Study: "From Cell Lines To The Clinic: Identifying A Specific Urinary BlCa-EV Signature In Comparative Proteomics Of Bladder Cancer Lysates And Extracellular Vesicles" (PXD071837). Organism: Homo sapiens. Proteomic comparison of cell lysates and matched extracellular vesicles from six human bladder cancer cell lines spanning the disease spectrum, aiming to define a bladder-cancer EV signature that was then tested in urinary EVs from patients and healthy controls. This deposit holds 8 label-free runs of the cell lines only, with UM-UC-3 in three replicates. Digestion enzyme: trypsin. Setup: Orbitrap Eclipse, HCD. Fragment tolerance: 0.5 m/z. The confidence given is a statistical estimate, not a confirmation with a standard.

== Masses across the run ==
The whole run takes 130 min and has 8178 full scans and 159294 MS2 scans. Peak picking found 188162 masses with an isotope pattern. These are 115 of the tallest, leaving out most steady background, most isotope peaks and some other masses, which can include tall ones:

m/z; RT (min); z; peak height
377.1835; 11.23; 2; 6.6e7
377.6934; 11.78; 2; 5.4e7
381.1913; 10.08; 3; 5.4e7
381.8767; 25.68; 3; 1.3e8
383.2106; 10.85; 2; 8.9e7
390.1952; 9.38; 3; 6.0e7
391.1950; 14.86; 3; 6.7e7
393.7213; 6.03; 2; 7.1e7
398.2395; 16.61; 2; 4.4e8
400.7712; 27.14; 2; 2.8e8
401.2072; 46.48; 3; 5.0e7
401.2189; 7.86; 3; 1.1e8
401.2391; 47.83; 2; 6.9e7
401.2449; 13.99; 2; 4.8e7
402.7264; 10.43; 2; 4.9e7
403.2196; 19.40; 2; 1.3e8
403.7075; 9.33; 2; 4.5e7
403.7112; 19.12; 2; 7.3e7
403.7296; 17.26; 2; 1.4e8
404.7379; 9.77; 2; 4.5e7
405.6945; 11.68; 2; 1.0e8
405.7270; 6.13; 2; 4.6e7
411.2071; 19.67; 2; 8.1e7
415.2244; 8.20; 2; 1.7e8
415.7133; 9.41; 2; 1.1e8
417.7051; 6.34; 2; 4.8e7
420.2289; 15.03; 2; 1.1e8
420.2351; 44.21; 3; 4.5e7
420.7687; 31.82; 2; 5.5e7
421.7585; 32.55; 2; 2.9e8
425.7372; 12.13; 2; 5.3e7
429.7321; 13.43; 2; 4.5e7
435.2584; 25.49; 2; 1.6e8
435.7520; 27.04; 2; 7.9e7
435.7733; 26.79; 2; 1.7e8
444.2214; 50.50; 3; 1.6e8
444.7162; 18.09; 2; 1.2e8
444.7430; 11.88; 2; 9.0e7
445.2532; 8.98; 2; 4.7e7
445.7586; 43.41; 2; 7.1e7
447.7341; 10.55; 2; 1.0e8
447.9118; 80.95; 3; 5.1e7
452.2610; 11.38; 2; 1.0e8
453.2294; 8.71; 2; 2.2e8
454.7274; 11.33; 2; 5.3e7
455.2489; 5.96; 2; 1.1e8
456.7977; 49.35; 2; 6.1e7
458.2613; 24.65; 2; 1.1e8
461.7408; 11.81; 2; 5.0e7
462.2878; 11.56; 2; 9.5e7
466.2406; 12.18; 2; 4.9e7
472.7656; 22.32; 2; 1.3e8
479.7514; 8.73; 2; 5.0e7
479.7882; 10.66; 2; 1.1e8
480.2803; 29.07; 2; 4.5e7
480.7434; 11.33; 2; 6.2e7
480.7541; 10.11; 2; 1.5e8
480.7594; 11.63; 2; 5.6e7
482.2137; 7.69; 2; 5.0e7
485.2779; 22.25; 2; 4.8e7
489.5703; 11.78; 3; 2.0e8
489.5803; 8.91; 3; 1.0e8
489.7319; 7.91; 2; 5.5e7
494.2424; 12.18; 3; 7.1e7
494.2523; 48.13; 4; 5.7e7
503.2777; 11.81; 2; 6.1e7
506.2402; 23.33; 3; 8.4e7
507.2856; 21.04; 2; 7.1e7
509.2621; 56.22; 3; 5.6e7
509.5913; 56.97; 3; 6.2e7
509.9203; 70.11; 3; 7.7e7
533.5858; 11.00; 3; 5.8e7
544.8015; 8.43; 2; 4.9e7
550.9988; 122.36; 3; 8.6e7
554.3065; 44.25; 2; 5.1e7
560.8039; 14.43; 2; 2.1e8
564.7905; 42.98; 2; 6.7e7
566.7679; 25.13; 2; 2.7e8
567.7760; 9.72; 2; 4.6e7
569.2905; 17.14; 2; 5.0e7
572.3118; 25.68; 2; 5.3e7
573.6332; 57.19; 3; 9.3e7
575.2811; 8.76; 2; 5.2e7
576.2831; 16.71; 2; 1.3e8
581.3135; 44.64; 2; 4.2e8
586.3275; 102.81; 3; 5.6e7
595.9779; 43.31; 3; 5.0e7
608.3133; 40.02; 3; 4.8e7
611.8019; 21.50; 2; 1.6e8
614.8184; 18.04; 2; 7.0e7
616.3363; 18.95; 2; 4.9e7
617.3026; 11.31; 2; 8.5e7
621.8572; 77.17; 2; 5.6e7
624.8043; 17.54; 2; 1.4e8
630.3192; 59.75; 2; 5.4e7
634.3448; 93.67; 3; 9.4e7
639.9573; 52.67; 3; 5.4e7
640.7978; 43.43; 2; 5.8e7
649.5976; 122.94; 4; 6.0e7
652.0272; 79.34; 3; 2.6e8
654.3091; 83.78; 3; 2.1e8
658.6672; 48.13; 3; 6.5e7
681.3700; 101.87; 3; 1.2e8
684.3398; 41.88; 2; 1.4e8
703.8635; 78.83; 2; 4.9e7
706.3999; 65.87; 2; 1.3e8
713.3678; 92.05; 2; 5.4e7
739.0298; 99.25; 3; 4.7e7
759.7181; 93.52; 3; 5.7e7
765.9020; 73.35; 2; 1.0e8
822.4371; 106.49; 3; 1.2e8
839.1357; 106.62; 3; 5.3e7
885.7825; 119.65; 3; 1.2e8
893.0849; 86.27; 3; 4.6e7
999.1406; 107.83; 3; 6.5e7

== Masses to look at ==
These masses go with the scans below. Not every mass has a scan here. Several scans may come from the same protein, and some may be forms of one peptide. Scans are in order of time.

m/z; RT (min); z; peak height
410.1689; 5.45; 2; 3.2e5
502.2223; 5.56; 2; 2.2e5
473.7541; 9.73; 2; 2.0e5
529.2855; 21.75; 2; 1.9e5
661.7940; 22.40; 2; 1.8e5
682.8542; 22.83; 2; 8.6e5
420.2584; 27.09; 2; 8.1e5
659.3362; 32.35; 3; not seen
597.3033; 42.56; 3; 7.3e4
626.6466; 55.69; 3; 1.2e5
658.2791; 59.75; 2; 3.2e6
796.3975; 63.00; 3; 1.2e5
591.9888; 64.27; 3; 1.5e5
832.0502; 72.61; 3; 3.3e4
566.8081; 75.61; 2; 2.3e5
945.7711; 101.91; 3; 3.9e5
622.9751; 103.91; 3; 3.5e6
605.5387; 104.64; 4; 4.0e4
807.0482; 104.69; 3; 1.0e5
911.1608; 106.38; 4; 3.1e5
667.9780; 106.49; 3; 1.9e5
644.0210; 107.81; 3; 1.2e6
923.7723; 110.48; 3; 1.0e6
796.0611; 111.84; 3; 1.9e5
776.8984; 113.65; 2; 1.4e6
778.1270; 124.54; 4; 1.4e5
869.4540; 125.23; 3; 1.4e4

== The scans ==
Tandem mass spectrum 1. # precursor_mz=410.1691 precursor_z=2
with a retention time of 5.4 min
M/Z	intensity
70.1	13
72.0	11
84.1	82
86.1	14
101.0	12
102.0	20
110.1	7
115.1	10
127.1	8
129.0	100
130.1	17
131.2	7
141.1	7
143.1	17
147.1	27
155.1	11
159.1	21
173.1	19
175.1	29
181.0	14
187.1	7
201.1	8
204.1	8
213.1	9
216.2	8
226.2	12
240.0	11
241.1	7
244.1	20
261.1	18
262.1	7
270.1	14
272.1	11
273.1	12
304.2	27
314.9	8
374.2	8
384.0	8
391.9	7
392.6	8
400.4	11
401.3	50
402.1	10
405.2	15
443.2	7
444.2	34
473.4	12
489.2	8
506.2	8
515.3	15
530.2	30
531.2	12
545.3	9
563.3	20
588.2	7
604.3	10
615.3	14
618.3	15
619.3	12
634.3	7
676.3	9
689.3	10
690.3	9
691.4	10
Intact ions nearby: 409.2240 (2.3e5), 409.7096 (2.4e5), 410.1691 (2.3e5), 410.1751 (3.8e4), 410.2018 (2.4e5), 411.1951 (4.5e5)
What it could be:
1. EC[Carbamidomethyl]GPDNK (0.99)
Assigned peaks:
129.0: y_1-H2O
401.3: p-H2O^2+
444.2: b_4
530.2: y_5
147.1: y_1
244.1: y_2-NH3
102.0: a_1
261.1: y_2
70.1: imm. P
473.4: y_4
531.2: y_5 isotope
272.1: b_2-H2O
690.3: y_6

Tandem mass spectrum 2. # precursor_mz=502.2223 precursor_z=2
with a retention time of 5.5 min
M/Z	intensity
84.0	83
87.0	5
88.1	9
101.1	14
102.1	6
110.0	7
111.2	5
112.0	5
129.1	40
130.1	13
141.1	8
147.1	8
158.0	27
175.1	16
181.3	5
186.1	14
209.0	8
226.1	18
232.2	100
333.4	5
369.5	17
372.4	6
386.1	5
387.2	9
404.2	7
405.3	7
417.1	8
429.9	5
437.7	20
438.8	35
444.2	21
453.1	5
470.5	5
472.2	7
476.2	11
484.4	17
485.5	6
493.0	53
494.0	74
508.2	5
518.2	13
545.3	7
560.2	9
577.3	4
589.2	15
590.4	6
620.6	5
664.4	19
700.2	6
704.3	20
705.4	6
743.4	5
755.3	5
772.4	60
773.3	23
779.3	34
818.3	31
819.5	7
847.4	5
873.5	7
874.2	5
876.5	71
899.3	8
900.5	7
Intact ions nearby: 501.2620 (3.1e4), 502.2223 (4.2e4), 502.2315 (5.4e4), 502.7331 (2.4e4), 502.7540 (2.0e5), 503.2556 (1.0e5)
What it could be:
1. ENC[Carbamidomethyl]RPDGR (0.99)
Assigned peaks:
232.2: y_2
772.4: b_6
493.0: p-H2O^2+
158.0: y_1-NH3
773.3: b_6 isotope
444.2: y_4
437.7: y_7^2+
226.1: b_2-H2O
175.1: y_1
387.2: b_3-NH3
560.2: b_4
404.2: b_3
386.1: b_3-H2O
743.4: y_6-NH3
755.3: b_6-NH3

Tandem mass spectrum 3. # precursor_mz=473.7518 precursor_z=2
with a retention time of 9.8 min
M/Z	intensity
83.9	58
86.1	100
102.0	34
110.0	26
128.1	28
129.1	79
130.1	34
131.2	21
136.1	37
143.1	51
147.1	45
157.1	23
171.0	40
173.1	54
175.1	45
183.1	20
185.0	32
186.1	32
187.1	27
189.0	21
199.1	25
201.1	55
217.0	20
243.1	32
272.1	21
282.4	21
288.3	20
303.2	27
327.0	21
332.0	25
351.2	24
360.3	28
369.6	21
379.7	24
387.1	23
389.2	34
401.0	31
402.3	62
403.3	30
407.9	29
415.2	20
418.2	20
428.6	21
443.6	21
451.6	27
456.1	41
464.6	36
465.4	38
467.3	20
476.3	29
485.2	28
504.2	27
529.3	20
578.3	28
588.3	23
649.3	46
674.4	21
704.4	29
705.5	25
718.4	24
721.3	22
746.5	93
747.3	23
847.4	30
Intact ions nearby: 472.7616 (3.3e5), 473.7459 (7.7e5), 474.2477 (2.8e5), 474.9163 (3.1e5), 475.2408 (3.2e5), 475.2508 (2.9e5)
What it could be:
1. EAAGAAGSGKK (0.70)
2. VTGTLDANR (0.15)
Different peptides fit this precursor.
Assigned peaks, taking the likeliest candidate:
746.5: y_9
129.1: y_1-H2O
201.1: b_2
173.1: a_2
147.1: y_1
464.6: p-H2O^2+
102.0: a_1
476.3: y_5
332.0: y_3
747.3: y_9 isotope
272.1: b_3
183.1: b_2-H2O
529.3: y_6-H2O

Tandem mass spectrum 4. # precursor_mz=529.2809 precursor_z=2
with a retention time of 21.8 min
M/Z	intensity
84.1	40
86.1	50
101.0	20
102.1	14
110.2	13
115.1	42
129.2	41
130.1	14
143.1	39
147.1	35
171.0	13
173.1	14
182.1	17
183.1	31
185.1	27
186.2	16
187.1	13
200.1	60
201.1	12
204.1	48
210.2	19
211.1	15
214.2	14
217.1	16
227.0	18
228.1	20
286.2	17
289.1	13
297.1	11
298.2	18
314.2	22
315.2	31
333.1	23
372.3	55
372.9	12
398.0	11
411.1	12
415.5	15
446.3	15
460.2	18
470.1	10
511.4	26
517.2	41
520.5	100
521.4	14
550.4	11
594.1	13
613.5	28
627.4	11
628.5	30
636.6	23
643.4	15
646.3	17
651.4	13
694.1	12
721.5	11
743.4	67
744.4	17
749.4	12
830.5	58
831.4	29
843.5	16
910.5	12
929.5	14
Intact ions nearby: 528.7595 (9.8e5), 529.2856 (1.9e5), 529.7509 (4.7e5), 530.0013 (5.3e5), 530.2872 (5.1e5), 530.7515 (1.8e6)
What it could be:
1. QVSPEALEGK (0.99)
Assigned peaks:
520.5: p-H2O^2+
743.4: y_7
200.1: a_2
830.5: y_8
372.3: y_7^2+
86.1: imm. L/I
204.1: y_2
517.2: y_5
129.2: y_1-H2O
147.1: y_1
315.2: b_3
831.4: y_8 isotope
333.1: y_3
228.1: b_2
101.0: a_1
210.2: b_2-H2O
298.2: b_3-NH3
744.4: y_7 isotope
646.3: y_6
446.3: y_4
929.5: y_9
297.1: b_3-H2O

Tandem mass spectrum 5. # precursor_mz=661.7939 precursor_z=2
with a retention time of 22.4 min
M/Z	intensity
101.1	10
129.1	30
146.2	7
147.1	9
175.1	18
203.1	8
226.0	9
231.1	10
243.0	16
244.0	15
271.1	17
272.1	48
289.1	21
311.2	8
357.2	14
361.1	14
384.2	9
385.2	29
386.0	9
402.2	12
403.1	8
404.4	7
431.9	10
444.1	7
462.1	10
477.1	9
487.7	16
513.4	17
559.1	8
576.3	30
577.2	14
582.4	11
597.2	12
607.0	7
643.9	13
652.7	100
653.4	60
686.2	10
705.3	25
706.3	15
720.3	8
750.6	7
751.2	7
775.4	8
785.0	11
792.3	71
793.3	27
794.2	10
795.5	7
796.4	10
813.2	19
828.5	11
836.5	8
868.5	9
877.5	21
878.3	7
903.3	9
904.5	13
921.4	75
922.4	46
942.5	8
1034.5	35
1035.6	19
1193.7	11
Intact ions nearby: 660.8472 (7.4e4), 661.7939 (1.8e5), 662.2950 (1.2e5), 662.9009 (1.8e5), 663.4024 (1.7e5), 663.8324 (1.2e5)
What it could be:
1. QC[Carbamidomethyl]IESENTWR (0.99)
Assigned peaks:
652.7: p-H2O^2+
921.4: y_7
792.3: y_6
272.1: b_2-NH3
922.4: y_7 isotope
1034.5: y_8
576.3: y_4
385.2: b_3-NH3
793.3: y_6 isotope
705.3: y_5
289.1: b_2
1035.6: y_8 isotope
175.1: y_1
271.1: b_2-H2O
706.3: y_5 isotope
361.1: y_2
577.2: y_4 isotope
402.2: b_3
101.1: a_1
462.1: y_3
384.2: b_3-H2O
775.4: y_6-NH3
444.1: y_3-H2O

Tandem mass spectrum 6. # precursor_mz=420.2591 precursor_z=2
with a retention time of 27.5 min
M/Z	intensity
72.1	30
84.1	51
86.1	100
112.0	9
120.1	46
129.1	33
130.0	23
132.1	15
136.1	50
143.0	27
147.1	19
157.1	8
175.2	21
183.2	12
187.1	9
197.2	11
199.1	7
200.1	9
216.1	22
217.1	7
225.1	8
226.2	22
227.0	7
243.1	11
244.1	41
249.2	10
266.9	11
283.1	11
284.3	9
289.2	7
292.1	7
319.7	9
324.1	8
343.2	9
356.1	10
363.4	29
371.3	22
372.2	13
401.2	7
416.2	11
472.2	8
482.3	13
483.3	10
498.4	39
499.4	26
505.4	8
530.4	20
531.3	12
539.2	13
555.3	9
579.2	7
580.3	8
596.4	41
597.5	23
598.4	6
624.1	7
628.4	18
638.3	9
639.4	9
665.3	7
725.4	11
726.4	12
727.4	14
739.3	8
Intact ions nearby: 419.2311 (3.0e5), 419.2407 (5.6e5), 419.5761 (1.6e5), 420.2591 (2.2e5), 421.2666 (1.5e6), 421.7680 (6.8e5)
What it could be:
1. KDPRVPK (0.95)
Assigned peaks:
596.4: y_5
244.1: y_2 or b_2
129.1: y_1-H2O
72.1: imm. V
499.4: y_4
226.2: b_2-H2O or y_2-H2O
216.1: a_2
147.1: y_1
482.3: y_4-NH3
343.2: y_3
324.1: b_3-NH3

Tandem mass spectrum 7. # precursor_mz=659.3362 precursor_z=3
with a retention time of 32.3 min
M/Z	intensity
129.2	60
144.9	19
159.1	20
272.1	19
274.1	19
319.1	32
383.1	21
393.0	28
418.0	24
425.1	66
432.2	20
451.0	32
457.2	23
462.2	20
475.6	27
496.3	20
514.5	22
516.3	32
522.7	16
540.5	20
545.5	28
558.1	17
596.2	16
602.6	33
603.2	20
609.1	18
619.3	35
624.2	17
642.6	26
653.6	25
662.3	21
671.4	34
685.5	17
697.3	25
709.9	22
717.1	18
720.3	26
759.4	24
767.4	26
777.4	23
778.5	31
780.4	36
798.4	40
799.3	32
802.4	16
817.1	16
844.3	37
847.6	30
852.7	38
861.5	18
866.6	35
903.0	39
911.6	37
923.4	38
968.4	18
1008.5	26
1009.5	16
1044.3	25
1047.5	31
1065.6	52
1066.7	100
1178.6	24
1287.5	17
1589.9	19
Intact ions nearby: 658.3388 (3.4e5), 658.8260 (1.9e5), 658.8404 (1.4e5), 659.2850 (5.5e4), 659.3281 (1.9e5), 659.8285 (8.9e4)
What it could be:
1. GSKPGGVGTGLGGSSGTETLEK (0.90)
Assigned peaks:
129.2: y_1-H2O
1065.6: y_11
798.4: b_10
852.7: y_19^2+
911.6: b_11
780.4: b_10-H2O
619.3: y_5
1008.5: y_10
720.3: y_6
653.6: p-H2O^3+
697.3: y_15^2+
759.4: y_7-H2O
1178.6: y_12
777.4: y_7
144.9: b_2
968.4: b_12
1009.5: y_10 isotope

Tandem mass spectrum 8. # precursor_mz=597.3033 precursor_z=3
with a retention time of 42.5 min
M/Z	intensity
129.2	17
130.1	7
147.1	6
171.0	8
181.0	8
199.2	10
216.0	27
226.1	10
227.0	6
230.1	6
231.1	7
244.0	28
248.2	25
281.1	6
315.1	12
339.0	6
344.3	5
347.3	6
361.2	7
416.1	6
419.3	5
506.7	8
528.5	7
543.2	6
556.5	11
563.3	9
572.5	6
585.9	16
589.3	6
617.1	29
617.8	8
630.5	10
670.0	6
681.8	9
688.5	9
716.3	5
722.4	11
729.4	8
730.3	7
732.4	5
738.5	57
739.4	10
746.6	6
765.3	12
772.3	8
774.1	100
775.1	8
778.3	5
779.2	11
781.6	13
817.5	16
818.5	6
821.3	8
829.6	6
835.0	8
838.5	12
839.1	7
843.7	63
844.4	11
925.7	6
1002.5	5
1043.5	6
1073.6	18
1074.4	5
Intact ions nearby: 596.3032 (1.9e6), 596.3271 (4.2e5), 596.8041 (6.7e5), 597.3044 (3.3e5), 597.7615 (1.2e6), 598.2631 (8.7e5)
What it could be:
1. NEANGRETTEVDLLTK (0.99)
Assigned peaks:
774.1: y_14^2+
738.5: y_13^2+
216.0: a_2
248.2: y_2
129.2: y_1-H2O
817.5: y_7
838.5: y_15^2+
315.1: b_3
226.1: b_2-H2O
688.5: y_6
681.8: y_12^2+
772.3: b_14^2+
729.4: y_13-H2O^2+
361.2: y_3
147.1: y_1
589.3: y_5
230.1: y_2-H2O
818.5: y_7 isotope
344.3: y_3-NH3
1002.5: y_9-NH3

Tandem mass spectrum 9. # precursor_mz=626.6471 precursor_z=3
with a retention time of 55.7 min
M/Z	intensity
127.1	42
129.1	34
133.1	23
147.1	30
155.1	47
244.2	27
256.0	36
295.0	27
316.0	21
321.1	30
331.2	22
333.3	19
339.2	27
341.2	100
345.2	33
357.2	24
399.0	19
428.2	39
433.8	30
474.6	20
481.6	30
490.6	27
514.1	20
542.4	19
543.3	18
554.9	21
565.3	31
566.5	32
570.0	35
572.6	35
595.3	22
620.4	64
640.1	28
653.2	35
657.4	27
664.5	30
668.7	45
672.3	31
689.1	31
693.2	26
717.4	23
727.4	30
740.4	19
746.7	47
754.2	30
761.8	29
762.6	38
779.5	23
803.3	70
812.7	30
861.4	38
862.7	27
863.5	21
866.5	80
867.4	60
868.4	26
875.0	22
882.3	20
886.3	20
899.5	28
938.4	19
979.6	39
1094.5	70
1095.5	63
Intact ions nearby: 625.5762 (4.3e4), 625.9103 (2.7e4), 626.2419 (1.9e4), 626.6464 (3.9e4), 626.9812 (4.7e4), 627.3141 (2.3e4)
What it could be:
1. GPTTGEGALDLSDVHSPPK (0.99)
Assigned peaks:
341.2: y_3
866.5: y_8 or b_18^2+
1094.5: y_10
155.1: b_2
668.7: y_13^2+
127.1: a_2
979.6: y_9
428.2: y_4
256.0: b_3
129.1: y_1-H2O
565.3: y_5
433.8: y_8^2+
147.1: y_1
664.5: y_6
761.8: y_15^2+
899.5: b_10
640.1: y_12^2+
862.7: y_17^2+
657.4: b_14^2+
490.6: y_9^2+
339.2: b_4-H2O
244.2: y_2
357.2: b_4
779.5: y_7

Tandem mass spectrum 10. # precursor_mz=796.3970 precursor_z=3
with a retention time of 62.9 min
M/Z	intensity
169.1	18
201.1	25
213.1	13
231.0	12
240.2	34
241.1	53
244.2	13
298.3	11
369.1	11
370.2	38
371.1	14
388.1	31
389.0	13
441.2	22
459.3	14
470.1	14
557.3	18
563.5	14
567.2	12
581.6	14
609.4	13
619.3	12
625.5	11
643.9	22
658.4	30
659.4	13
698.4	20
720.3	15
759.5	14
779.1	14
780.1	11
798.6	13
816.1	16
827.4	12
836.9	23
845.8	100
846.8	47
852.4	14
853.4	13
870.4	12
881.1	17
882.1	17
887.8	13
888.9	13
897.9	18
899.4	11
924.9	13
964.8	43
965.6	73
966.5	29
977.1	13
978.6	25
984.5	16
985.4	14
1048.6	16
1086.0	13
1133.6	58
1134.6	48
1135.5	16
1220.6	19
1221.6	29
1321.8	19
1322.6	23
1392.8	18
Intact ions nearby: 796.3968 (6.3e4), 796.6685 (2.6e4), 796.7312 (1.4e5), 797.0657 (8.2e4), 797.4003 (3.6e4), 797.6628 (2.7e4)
What it could be:
1. EEEAPAAPSLATSPALGHPESTPK (0.99)
Assigned peaks:
845.8: y_17^2+
965.6: y_9
1133.6: y_11
241.1: b_2-H2O
1134.6: y_11 isotope
964.8: y_20^2+
370.2: b_3-H2O
388.1: b_3
658.4: y_6
966.5: y_9 isotope
978.6: b_20^2+
643.9: y_20^3+
441.2: b_4-H2O
698.4: b_7
1220.6: y_12
1321.8: y_13
1392.8: y_14
881.1: y_18^2+
1048.6: b_11-H2O
852.4: y_8
759.5: b_16-H2O^2+
609.4: b_6-H2O
244.2: y_2
659.4: y_6 isotope

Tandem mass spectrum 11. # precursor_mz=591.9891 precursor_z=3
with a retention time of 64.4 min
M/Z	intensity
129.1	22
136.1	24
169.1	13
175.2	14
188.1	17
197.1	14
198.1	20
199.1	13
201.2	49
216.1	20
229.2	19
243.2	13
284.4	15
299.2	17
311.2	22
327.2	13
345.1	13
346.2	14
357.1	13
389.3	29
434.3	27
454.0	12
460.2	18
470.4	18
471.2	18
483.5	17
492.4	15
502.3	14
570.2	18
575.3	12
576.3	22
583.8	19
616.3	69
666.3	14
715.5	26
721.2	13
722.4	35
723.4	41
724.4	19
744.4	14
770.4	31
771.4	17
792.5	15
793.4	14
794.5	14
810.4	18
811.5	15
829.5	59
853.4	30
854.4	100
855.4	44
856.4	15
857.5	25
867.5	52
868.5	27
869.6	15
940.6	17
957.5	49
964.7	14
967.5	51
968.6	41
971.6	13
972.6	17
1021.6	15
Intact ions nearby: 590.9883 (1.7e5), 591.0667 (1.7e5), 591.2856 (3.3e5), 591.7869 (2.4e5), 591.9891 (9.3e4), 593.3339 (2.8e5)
What it could be:
1. QLDPGGGQGPPPVTLAAAK (0.90)
Assigned peaks:
867.5: y_9
201.2: y_2-NH3
770.4: y_8
868.5: y_9 isotope
434.3: y_9^2+
129.1: y_1-H2O
810.4: b_9
771.4: y_8 isotope
1021.6: y_11
964.7: y_10
357.1: b_3
575.3: y_12^2+

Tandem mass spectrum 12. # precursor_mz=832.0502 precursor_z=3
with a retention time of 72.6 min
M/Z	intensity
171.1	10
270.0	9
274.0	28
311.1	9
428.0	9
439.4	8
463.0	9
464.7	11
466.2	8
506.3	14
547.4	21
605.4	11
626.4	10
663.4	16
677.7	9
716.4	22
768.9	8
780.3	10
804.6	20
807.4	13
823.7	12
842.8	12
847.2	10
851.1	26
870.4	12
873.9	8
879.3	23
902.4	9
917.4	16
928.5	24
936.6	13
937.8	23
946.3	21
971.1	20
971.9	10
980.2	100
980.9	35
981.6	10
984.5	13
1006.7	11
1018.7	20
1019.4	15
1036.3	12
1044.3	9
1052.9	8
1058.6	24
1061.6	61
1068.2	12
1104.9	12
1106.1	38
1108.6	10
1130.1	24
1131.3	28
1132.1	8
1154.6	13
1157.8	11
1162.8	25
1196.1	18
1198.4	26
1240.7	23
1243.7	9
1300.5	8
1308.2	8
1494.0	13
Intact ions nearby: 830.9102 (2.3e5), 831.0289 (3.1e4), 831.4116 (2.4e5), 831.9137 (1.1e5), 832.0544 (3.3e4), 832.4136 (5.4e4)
What it could be:
1. VADSYSN[Deamidated]GYREPPEPDGWAGGLR (0.90)
Assigned peaks:
980.2: y_18^2+
1061.6: y_19^2+
1198.4: y_22^2+
1162.8: y_21^2+
928.5: y_9
879.3: y_16^2+
716.4: y_7
971.1: y_18-H2O^2+
936.6: y_17^2+
1154.6: y_11
1104.9: y_20^2+
464.7: y_9^2+
626.4: y_12^2+
171.1: b_2
1243.7: b_11
768.9: y_14^2+

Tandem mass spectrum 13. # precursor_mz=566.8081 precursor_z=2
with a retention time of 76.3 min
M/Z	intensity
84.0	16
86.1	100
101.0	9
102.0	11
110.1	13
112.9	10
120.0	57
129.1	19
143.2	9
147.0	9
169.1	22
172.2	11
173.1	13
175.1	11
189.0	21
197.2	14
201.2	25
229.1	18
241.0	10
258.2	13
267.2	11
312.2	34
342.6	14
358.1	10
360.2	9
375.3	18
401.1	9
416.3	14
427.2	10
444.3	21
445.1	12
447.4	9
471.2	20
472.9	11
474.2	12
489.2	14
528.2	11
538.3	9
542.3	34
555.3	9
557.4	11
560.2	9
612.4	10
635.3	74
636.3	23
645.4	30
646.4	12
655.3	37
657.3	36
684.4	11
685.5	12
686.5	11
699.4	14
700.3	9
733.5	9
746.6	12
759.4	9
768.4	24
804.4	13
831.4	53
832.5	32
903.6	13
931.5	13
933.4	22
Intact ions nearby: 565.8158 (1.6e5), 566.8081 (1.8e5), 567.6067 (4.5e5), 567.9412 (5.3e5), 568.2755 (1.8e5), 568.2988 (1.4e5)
What it could be:
1. LSSQGNVSGKR (0.75)
Assigned peaks:
201.2: b_2
416.3: b_4
699.4: y_7-H2O
173.1: a_2
175.1: y_1
360.2: y_3
447.4: y_4

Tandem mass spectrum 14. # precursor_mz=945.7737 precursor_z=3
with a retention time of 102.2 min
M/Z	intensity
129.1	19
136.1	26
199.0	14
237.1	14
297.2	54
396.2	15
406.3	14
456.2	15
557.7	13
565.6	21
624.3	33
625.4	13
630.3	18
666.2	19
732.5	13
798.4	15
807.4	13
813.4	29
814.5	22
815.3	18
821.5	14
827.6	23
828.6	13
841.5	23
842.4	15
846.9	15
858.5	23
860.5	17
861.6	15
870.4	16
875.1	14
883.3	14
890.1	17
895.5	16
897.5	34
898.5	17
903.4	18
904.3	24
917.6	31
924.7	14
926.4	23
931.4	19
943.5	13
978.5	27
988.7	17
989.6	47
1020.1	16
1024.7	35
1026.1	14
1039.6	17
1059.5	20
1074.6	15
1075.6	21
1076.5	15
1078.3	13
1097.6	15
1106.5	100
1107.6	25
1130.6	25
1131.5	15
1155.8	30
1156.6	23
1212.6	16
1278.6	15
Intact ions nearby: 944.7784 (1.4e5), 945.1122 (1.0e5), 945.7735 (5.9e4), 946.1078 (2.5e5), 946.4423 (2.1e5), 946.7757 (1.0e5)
What it could be:
1. RAVEFQEAQAYADDN[Deamidated]SLLFMETSAK (0.70)
2. RAVEFQEAQAYADDNSLLFMETSAK with an M+1 precursor (0.10)
Assigned peaks, taking the likeliest candidate:
813.4: y_7
136.1: imm. Y
1130.6: b_10
926.4: y_8
1059.5: b_9
931.4: b_8
666.2: y_6
129.1: a_1 or y_1-H2O
988.7: y_18^2+
860.5: b_7
1039.6: y_9
890.1: b_16-H2O^2+
456.2: b_4
1131.5: b_10 isotope
406.3: y_4

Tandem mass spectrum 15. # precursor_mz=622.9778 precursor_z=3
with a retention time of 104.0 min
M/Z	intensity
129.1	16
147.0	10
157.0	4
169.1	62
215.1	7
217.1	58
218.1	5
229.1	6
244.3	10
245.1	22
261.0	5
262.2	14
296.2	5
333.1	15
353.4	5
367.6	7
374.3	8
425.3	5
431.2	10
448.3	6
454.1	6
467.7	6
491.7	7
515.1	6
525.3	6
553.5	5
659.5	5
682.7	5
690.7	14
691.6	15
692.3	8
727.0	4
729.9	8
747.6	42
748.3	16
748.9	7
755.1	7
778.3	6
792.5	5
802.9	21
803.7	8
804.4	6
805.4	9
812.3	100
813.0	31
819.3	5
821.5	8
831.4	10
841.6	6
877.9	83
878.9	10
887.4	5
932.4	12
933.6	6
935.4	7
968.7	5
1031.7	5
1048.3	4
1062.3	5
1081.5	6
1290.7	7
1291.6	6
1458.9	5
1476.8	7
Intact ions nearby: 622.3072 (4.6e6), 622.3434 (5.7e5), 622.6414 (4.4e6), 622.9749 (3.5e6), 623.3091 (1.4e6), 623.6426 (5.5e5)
What it could be:
1. LMELYERLEELDADK (0.99)
Assigned peaks:
812.3: y_13^2+
877.9: y_14^2+
217.1: a_2
747.6: y_12^2+
245.1: b_2
802.9: y_13-H2O^2+
129.1: y_1-H2O
333.1: y_3
262.2: y_2
690.7: y_11^2+
932.4: y_8
431.2: y_4-NH3
244.3: b_4^2+ or y_2-H2O
147.0: y_1
374.3: b_3
935.4: b_7
933.6: y_8 isotope
448.3: y_4
819.3: y_7

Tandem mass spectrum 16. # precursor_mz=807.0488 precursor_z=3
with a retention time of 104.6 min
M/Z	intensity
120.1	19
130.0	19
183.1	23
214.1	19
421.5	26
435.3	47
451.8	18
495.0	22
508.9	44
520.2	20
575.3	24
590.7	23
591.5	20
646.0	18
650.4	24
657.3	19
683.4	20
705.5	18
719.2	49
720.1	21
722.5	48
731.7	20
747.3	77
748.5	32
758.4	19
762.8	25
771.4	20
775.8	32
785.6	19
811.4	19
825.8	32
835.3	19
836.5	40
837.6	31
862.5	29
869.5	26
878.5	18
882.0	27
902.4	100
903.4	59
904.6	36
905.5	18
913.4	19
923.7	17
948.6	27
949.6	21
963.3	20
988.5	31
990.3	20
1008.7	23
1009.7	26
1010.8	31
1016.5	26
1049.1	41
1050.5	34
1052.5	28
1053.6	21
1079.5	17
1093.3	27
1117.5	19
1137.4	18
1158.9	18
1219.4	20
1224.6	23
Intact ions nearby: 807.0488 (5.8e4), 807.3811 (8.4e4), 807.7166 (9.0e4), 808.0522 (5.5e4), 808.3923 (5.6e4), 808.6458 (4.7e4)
What it could be:
1. FNRDQAHFYFSQMPQIFDK (0.99)
Assigned peaks:
747.3: y_6
435.3: b_7^2+
508.9: b_8^2+
775.8: y_12^2+
748.5: y_6 isotope
1093.3: y_9
869.5: b_7
1016.5: b_8
650.4: y_5
590.7: b_9^2+ or b_14^3+
771.4: b_12^2+
120.1: imm. F
758.4: b_18^3+ or y_18^3+
130.0: y_1-NH3
1137.4: b_18^2+
878.5: y_7
1079.5: y_17^2+ or b_17^2+

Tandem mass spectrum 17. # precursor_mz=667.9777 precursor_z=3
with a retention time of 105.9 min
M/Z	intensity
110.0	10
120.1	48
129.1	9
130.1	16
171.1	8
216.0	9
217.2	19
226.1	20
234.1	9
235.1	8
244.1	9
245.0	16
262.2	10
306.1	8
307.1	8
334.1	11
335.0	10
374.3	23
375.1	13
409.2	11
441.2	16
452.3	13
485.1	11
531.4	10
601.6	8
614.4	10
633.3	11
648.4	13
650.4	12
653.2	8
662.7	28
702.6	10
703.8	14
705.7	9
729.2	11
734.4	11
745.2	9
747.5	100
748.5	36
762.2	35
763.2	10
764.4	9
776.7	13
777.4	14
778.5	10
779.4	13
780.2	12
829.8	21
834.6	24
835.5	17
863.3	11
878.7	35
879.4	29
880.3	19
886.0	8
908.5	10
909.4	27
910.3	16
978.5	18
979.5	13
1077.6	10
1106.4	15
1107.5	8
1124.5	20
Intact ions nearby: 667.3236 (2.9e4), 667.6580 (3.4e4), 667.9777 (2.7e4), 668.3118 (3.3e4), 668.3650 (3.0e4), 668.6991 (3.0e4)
Against scan 16, the neutral mass is about 417.21 Da lighter. Shared peaks include scan 16's y_5, y_6 and y_7. Moved by the same mass: that scan's b_7 to 452.3 (b_4 here).
What it could be:
1. DQAHFYFSQMPQIFDK (0.99)
Assigned peaks:
747.5: y_6
120.1: imm. F
748.5: y_6 isotope
878.7: y_7
762.2: b_6
909.4: b_7
374.3: y_6^2+
1124.5: b_9
226.1: b_2-H2O
910.3: b_7 isotope
130.1: y_1-NH3
452.3: b_4
650.4: y_5
633.3: y_5-NH3
734.4: a_6
409.2: y_3
763.2: b_6 isotope
262.2: y_2
702.6: y_11^2+
110.0: imm. H
129.1: y_1-H2O
244.1: b_2

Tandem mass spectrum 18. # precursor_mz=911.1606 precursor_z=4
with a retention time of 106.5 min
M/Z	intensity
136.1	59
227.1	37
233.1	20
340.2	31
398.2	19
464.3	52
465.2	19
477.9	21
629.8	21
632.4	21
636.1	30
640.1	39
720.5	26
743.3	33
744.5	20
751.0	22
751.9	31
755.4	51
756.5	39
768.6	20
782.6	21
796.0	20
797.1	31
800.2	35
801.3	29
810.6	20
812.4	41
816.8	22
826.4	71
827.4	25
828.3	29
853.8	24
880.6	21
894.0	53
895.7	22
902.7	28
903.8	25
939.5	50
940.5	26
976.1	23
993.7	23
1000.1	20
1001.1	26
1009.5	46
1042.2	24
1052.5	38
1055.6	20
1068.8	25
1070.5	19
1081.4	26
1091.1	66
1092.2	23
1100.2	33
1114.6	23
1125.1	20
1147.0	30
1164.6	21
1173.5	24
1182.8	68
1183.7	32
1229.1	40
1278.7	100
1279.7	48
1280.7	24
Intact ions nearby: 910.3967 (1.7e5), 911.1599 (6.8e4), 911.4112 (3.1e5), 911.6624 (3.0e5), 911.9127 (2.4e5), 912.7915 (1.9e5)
What it could be:
1. EHMMDGVTTRTFC[Carbamidomethyl]GTPDY[Phospho]IAPEIIAYQPYGK (0.75)
2. EHMMDGVTTRTFC[Carbamidomethyl]GT[Phospho]PDYIAPEIIAYQPYGK (0.15)
The fragments leave the site open.
Assigned peaks, taking the likeliest candidate:
1278.7: y_11
826.4: y_7
1182.8: b_20^2+
136.1: imm. Y
464.3: y_4
755.4: y_6
939.5: y_8
1279.7: y_11 isotope
812.4: b_14^2+
640.1: y_11^2+
1052.5: y_9
800.2: b_7
1147.0: b_19^2+ or b_29^3+
1001.1: y_17-H2O^2+
1081.4: b_18-H2O^2+
940.5: y_8 isotope
827.4: y_7 isotope
1173.5: b_20-H2O^2+
1164.6: y_10-NH3
465.2: y_4 isotope
398.2: b_3

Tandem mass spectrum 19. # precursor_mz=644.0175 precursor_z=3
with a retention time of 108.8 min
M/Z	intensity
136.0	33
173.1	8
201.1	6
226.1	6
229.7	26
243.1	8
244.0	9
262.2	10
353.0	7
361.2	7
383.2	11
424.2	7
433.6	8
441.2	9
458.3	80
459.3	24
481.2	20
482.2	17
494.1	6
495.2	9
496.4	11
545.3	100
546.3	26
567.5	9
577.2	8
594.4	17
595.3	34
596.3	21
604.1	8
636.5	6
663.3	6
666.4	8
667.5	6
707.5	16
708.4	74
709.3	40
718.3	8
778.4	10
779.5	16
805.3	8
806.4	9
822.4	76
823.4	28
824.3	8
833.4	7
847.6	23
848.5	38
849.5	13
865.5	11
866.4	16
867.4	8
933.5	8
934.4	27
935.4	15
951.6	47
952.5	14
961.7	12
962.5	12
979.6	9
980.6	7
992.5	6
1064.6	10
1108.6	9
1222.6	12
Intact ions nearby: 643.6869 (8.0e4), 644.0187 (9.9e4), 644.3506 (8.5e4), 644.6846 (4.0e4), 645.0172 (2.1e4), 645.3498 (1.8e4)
What it could be:
1. LPN[Deamidated]GLVIASLENYSPVSR (0.95)
Assigned peaks:
545.3: y_5
458.3: y_4
822.4: y_7
708.4: y_6
951.6: y_8
709.3: y_6 isotope
848.5: b_9-H2O
595.3: b_6
136.0: imm. Y
823.4: y_7 isotope
934.4: y_8-NH3
546.3: y_5 isotope
229.7: y_4^2+
459.3: y_4 isotope
481.2: b_10-H2O^2+
866.4: b_9
779.5: b_8
935.4: y_8-NH3 isotope
952.5: y_8 isotope
849.5: b_9-H2O isotope
1222.6: y_11 or b_12
496.4: b_5
383.2: b_4
1064.6: y_9
262.2: y_2
1108.6: b_11
979.6: b_10
441.2: y_4-NH3
805.3: y_7-NH3
933.5: y_8-H2O
718.3: y_13^2+
867.4: b_9 isotope
361.2: y_3
980.6: b_10 isotope

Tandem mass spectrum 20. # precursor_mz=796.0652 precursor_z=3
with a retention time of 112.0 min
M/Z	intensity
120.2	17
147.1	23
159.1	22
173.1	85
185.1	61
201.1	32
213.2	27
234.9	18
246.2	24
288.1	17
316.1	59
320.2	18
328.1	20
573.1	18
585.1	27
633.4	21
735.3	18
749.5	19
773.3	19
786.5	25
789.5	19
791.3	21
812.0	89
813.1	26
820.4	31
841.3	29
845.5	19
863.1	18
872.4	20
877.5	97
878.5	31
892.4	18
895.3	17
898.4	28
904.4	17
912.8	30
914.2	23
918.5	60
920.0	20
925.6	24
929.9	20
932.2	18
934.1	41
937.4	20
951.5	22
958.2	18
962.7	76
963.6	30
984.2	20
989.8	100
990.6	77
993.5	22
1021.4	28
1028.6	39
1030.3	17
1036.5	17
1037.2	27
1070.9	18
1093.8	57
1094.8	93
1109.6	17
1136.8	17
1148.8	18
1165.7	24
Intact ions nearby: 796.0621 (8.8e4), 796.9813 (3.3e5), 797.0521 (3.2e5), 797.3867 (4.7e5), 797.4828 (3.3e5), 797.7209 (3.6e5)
What it could be:
1. SLDFGIMPDRLDTSVSC[Carbamidomethyl]FVVK (0.99)
Assigned peaks:
877.5: y_15^2+
812.0: y_14^2+
173.1: a_2
962.7: y_17^2+
316.1: b_3
1093.8: y_19^2+
934.1: y_16^2+
201.1: b_2
1021.4: b_18^2+
925.6: y_8 or y_16-NH3^2+
246.2: y_2
147.1: y_1
633.4: b_6
1070.9: b_19^2+
1036.5: y_18^2+
120.2: imm. F
288.1: a_3

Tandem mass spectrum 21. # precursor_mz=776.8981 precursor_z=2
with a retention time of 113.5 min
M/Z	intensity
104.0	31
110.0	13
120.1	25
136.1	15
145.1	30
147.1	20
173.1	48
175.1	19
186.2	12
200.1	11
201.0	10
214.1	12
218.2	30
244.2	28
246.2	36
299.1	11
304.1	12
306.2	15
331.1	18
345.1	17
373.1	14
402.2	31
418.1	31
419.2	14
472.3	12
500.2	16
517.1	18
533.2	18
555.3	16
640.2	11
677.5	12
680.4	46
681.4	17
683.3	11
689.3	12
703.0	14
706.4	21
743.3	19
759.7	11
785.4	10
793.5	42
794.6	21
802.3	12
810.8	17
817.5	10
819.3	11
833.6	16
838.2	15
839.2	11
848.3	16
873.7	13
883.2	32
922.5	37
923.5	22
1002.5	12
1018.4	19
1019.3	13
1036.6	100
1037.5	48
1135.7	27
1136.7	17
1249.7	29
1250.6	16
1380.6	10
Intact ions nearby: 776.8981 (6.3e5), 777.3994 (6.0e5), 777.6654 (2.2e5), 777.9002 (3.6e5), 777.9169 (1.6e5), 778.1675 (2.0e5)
What it could be:
1. TAMNVNEIFMAIAK (0.99)
Assigned peaks:
1036.6: y_9
173.1: b_2
1037.5: y_9 isotope
680.4: y_6
793.5: y_7
922.5: y_8
104.0: imm. M
418.1: b_4
402.2: y_4
218.2: y_2
145.1: a_2
1249.7: y_11
1135.7: y_10
120.1: imm. F
923.5: y_8 isotope
794.6: y_7 isotope
147.1: y_1
743.3: b_7-NH3
517.1: b_5
331.1: y_3
1136.7: y_10 isotope
681.4: y_6 isotope
1250.6: y_11 isotope
500.2: b_5-NH3
304.1: b_3
1002.5: b_9-H2O
200.1: y_2-H2O
1380.6: y_12

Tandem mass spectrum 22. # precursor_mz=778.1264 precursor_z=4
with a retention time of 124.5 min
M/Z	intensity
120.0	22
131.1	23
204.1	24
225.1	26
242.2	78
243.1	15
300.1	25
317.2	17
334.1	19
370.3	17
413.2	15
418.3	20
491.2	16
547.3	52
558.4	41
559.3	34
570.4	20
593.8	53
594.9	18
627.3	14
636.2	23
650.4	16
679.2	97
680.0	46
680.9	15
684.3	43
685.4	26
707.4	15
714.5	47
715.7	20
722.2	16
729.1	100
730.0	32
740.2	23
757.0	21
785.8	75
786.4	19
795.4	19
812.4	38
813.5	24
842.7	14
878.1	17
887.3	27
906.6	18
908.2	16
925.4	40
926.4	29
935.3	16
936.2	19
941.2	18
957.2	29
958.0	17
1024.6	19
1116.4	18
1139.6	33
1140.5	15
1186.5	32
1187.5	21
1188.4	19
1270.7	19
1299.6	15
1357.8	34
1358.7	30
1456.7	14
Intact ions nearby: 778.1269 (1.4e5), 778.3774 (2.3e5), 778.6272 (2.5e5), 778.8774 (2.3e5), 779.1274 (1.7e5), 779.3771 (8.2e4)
What it could be: not identified

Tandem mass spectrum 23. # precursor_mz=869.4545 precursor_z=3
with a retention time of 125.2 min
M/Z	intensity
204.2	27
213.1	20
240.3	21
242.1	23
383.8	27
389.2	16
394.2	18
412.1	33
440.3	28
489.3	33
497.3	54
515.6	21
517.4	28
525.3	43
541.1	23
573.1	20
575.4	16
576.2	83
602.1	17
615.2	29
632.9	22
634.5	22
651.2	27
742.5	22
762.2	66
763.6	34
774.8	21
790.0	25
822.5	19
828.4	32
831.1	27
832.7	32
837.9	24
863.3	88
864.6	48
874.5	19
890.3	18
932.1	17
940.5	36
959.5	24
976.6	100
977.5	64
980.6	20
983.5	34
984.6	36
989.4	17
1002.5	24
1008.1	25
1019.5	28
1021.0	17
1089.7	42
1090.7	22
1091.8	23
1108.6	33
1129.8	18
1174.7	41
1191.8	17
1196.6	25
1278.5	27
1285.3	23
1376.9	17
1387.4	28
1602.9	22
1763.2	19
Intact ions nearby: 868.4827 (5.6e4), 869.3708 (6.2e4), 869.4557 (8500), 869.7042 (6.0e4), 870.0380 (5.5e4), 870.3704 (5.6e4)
What it could be:
1. EQDGLIAFLQLTSTIITWSENAR (0.90)
Assigned peaks:
976.6: y_8
863.3: y_7
576.2: y_5
762.2: y_6
977.5: y_8 isotope
525.3: b_5-H2O
940.5: y_16^2+
489.3: y_4
412.1: b_4-H2O
615.2: b_11^2+
959.5: y_8-NH3 or a_9
874.5: b_8

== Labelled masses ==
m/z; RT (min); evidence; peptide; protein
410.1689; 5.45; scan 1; EC[Carbamidomethyl]GPDNK; ITGA3
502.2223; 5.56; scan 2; ENC[Carbamidomethyl]RPDGR; EXOSC8
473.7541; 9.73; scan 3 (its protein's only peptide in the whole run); EAAGAAGSGKK (uncertain); FOXA2, if the peptide is right (rests on one peptide)
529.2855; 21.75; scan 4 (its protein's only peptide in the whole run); QVSPEALEGK; ERCC5 (rests on one peptide)
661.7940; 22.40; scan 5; QC[Carbamidomethyl]IESENTWR; HECTD1
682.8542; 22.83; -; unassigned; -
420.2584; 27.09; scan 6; KDPRVPK; SETBP1
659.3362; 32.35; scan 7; GSKPGGVGTGLGGSSGTETLEK; OTUD7B
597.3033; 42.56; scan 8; NEANGRETTEVDLLTK; ABCF2
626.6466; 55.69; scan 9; GPTTGEGALDLSDVHSPPK; CEP43
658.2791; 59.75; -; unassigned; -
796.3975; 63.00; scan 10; EEEAPAAPSLATSPALGHPESTPK; MICALL1
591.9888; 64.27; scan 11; QLDPGGGQGPPPVTLAAAK; ITGA3
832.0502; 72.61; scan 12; VADSYSN[Deamidated]GYREPPEPDGWAGGLR; OTUD7B
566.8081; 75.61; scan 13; LSSQGNVSGKR (uncertain); KATNIP, if the peptide is right
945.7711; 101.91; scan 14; RAVEFQEAQAYADDN[Deamidated]SLLFMETSAK (uncertain); RAB5C, if the peptide is right
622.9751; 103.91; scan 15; LMELYERLEELDADK; ABCF2
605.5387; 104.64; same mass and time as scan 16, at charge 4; FNRDQAHFYFSQMPQIFDK; TRIP10
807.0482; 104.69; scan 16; FNRDQAHFYFSQMPQIFDK; TRIP10
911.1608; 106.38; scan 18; EHMMDGVTTRTFC[Carbamidomethyl]GTPDY[Phospho]IAPEIIAYQPYGK (site uncertain); PRKCA
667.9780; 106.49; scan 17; DQAHFYFSQMPQIFDK; TRIP10
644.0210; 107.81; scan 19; LPN[Deamidated]GLVIASLENYSPVSR; UQCRC2
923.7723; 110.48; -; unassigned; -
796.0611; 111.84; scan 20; SLDFGIMPDRLDTSVSC[Carbamidomethyl]FVVK; UVRAG
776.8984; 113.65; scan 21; TAMNVNEIFMAIAK; RAB5C
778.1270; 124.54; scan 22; unassigned; -
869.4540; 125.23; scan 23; EQDGLIAFLQLTSTIITWSENAR; NUP205

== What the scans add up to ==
- Scans 1 and 11: 2 peptides of Integrin alpha-3 (ITGA3, P26006). These scans cover residues 614-620 and 876-894 of its 1051 residues.
- Scans 7 and 12: 2 peptides of OTU domain-containing protein 7B (OTUD7B, Q6GQQ9). These scans cover residues 529-550 and 771-793 of its 843 residues.
- Scans 8 and 15: 2 peptides of ATP-binding cassette sub-family F member 2 (ABCF2, Q9UG63). These scans cover residues 43-58 and 189-203 of its 623 residues.
- Scans 16 and 17: 2 peptides of Cdc42-interacting protein 4 (TRIP10, Q15642). These scans cover residues 197-215 of its 601 residues.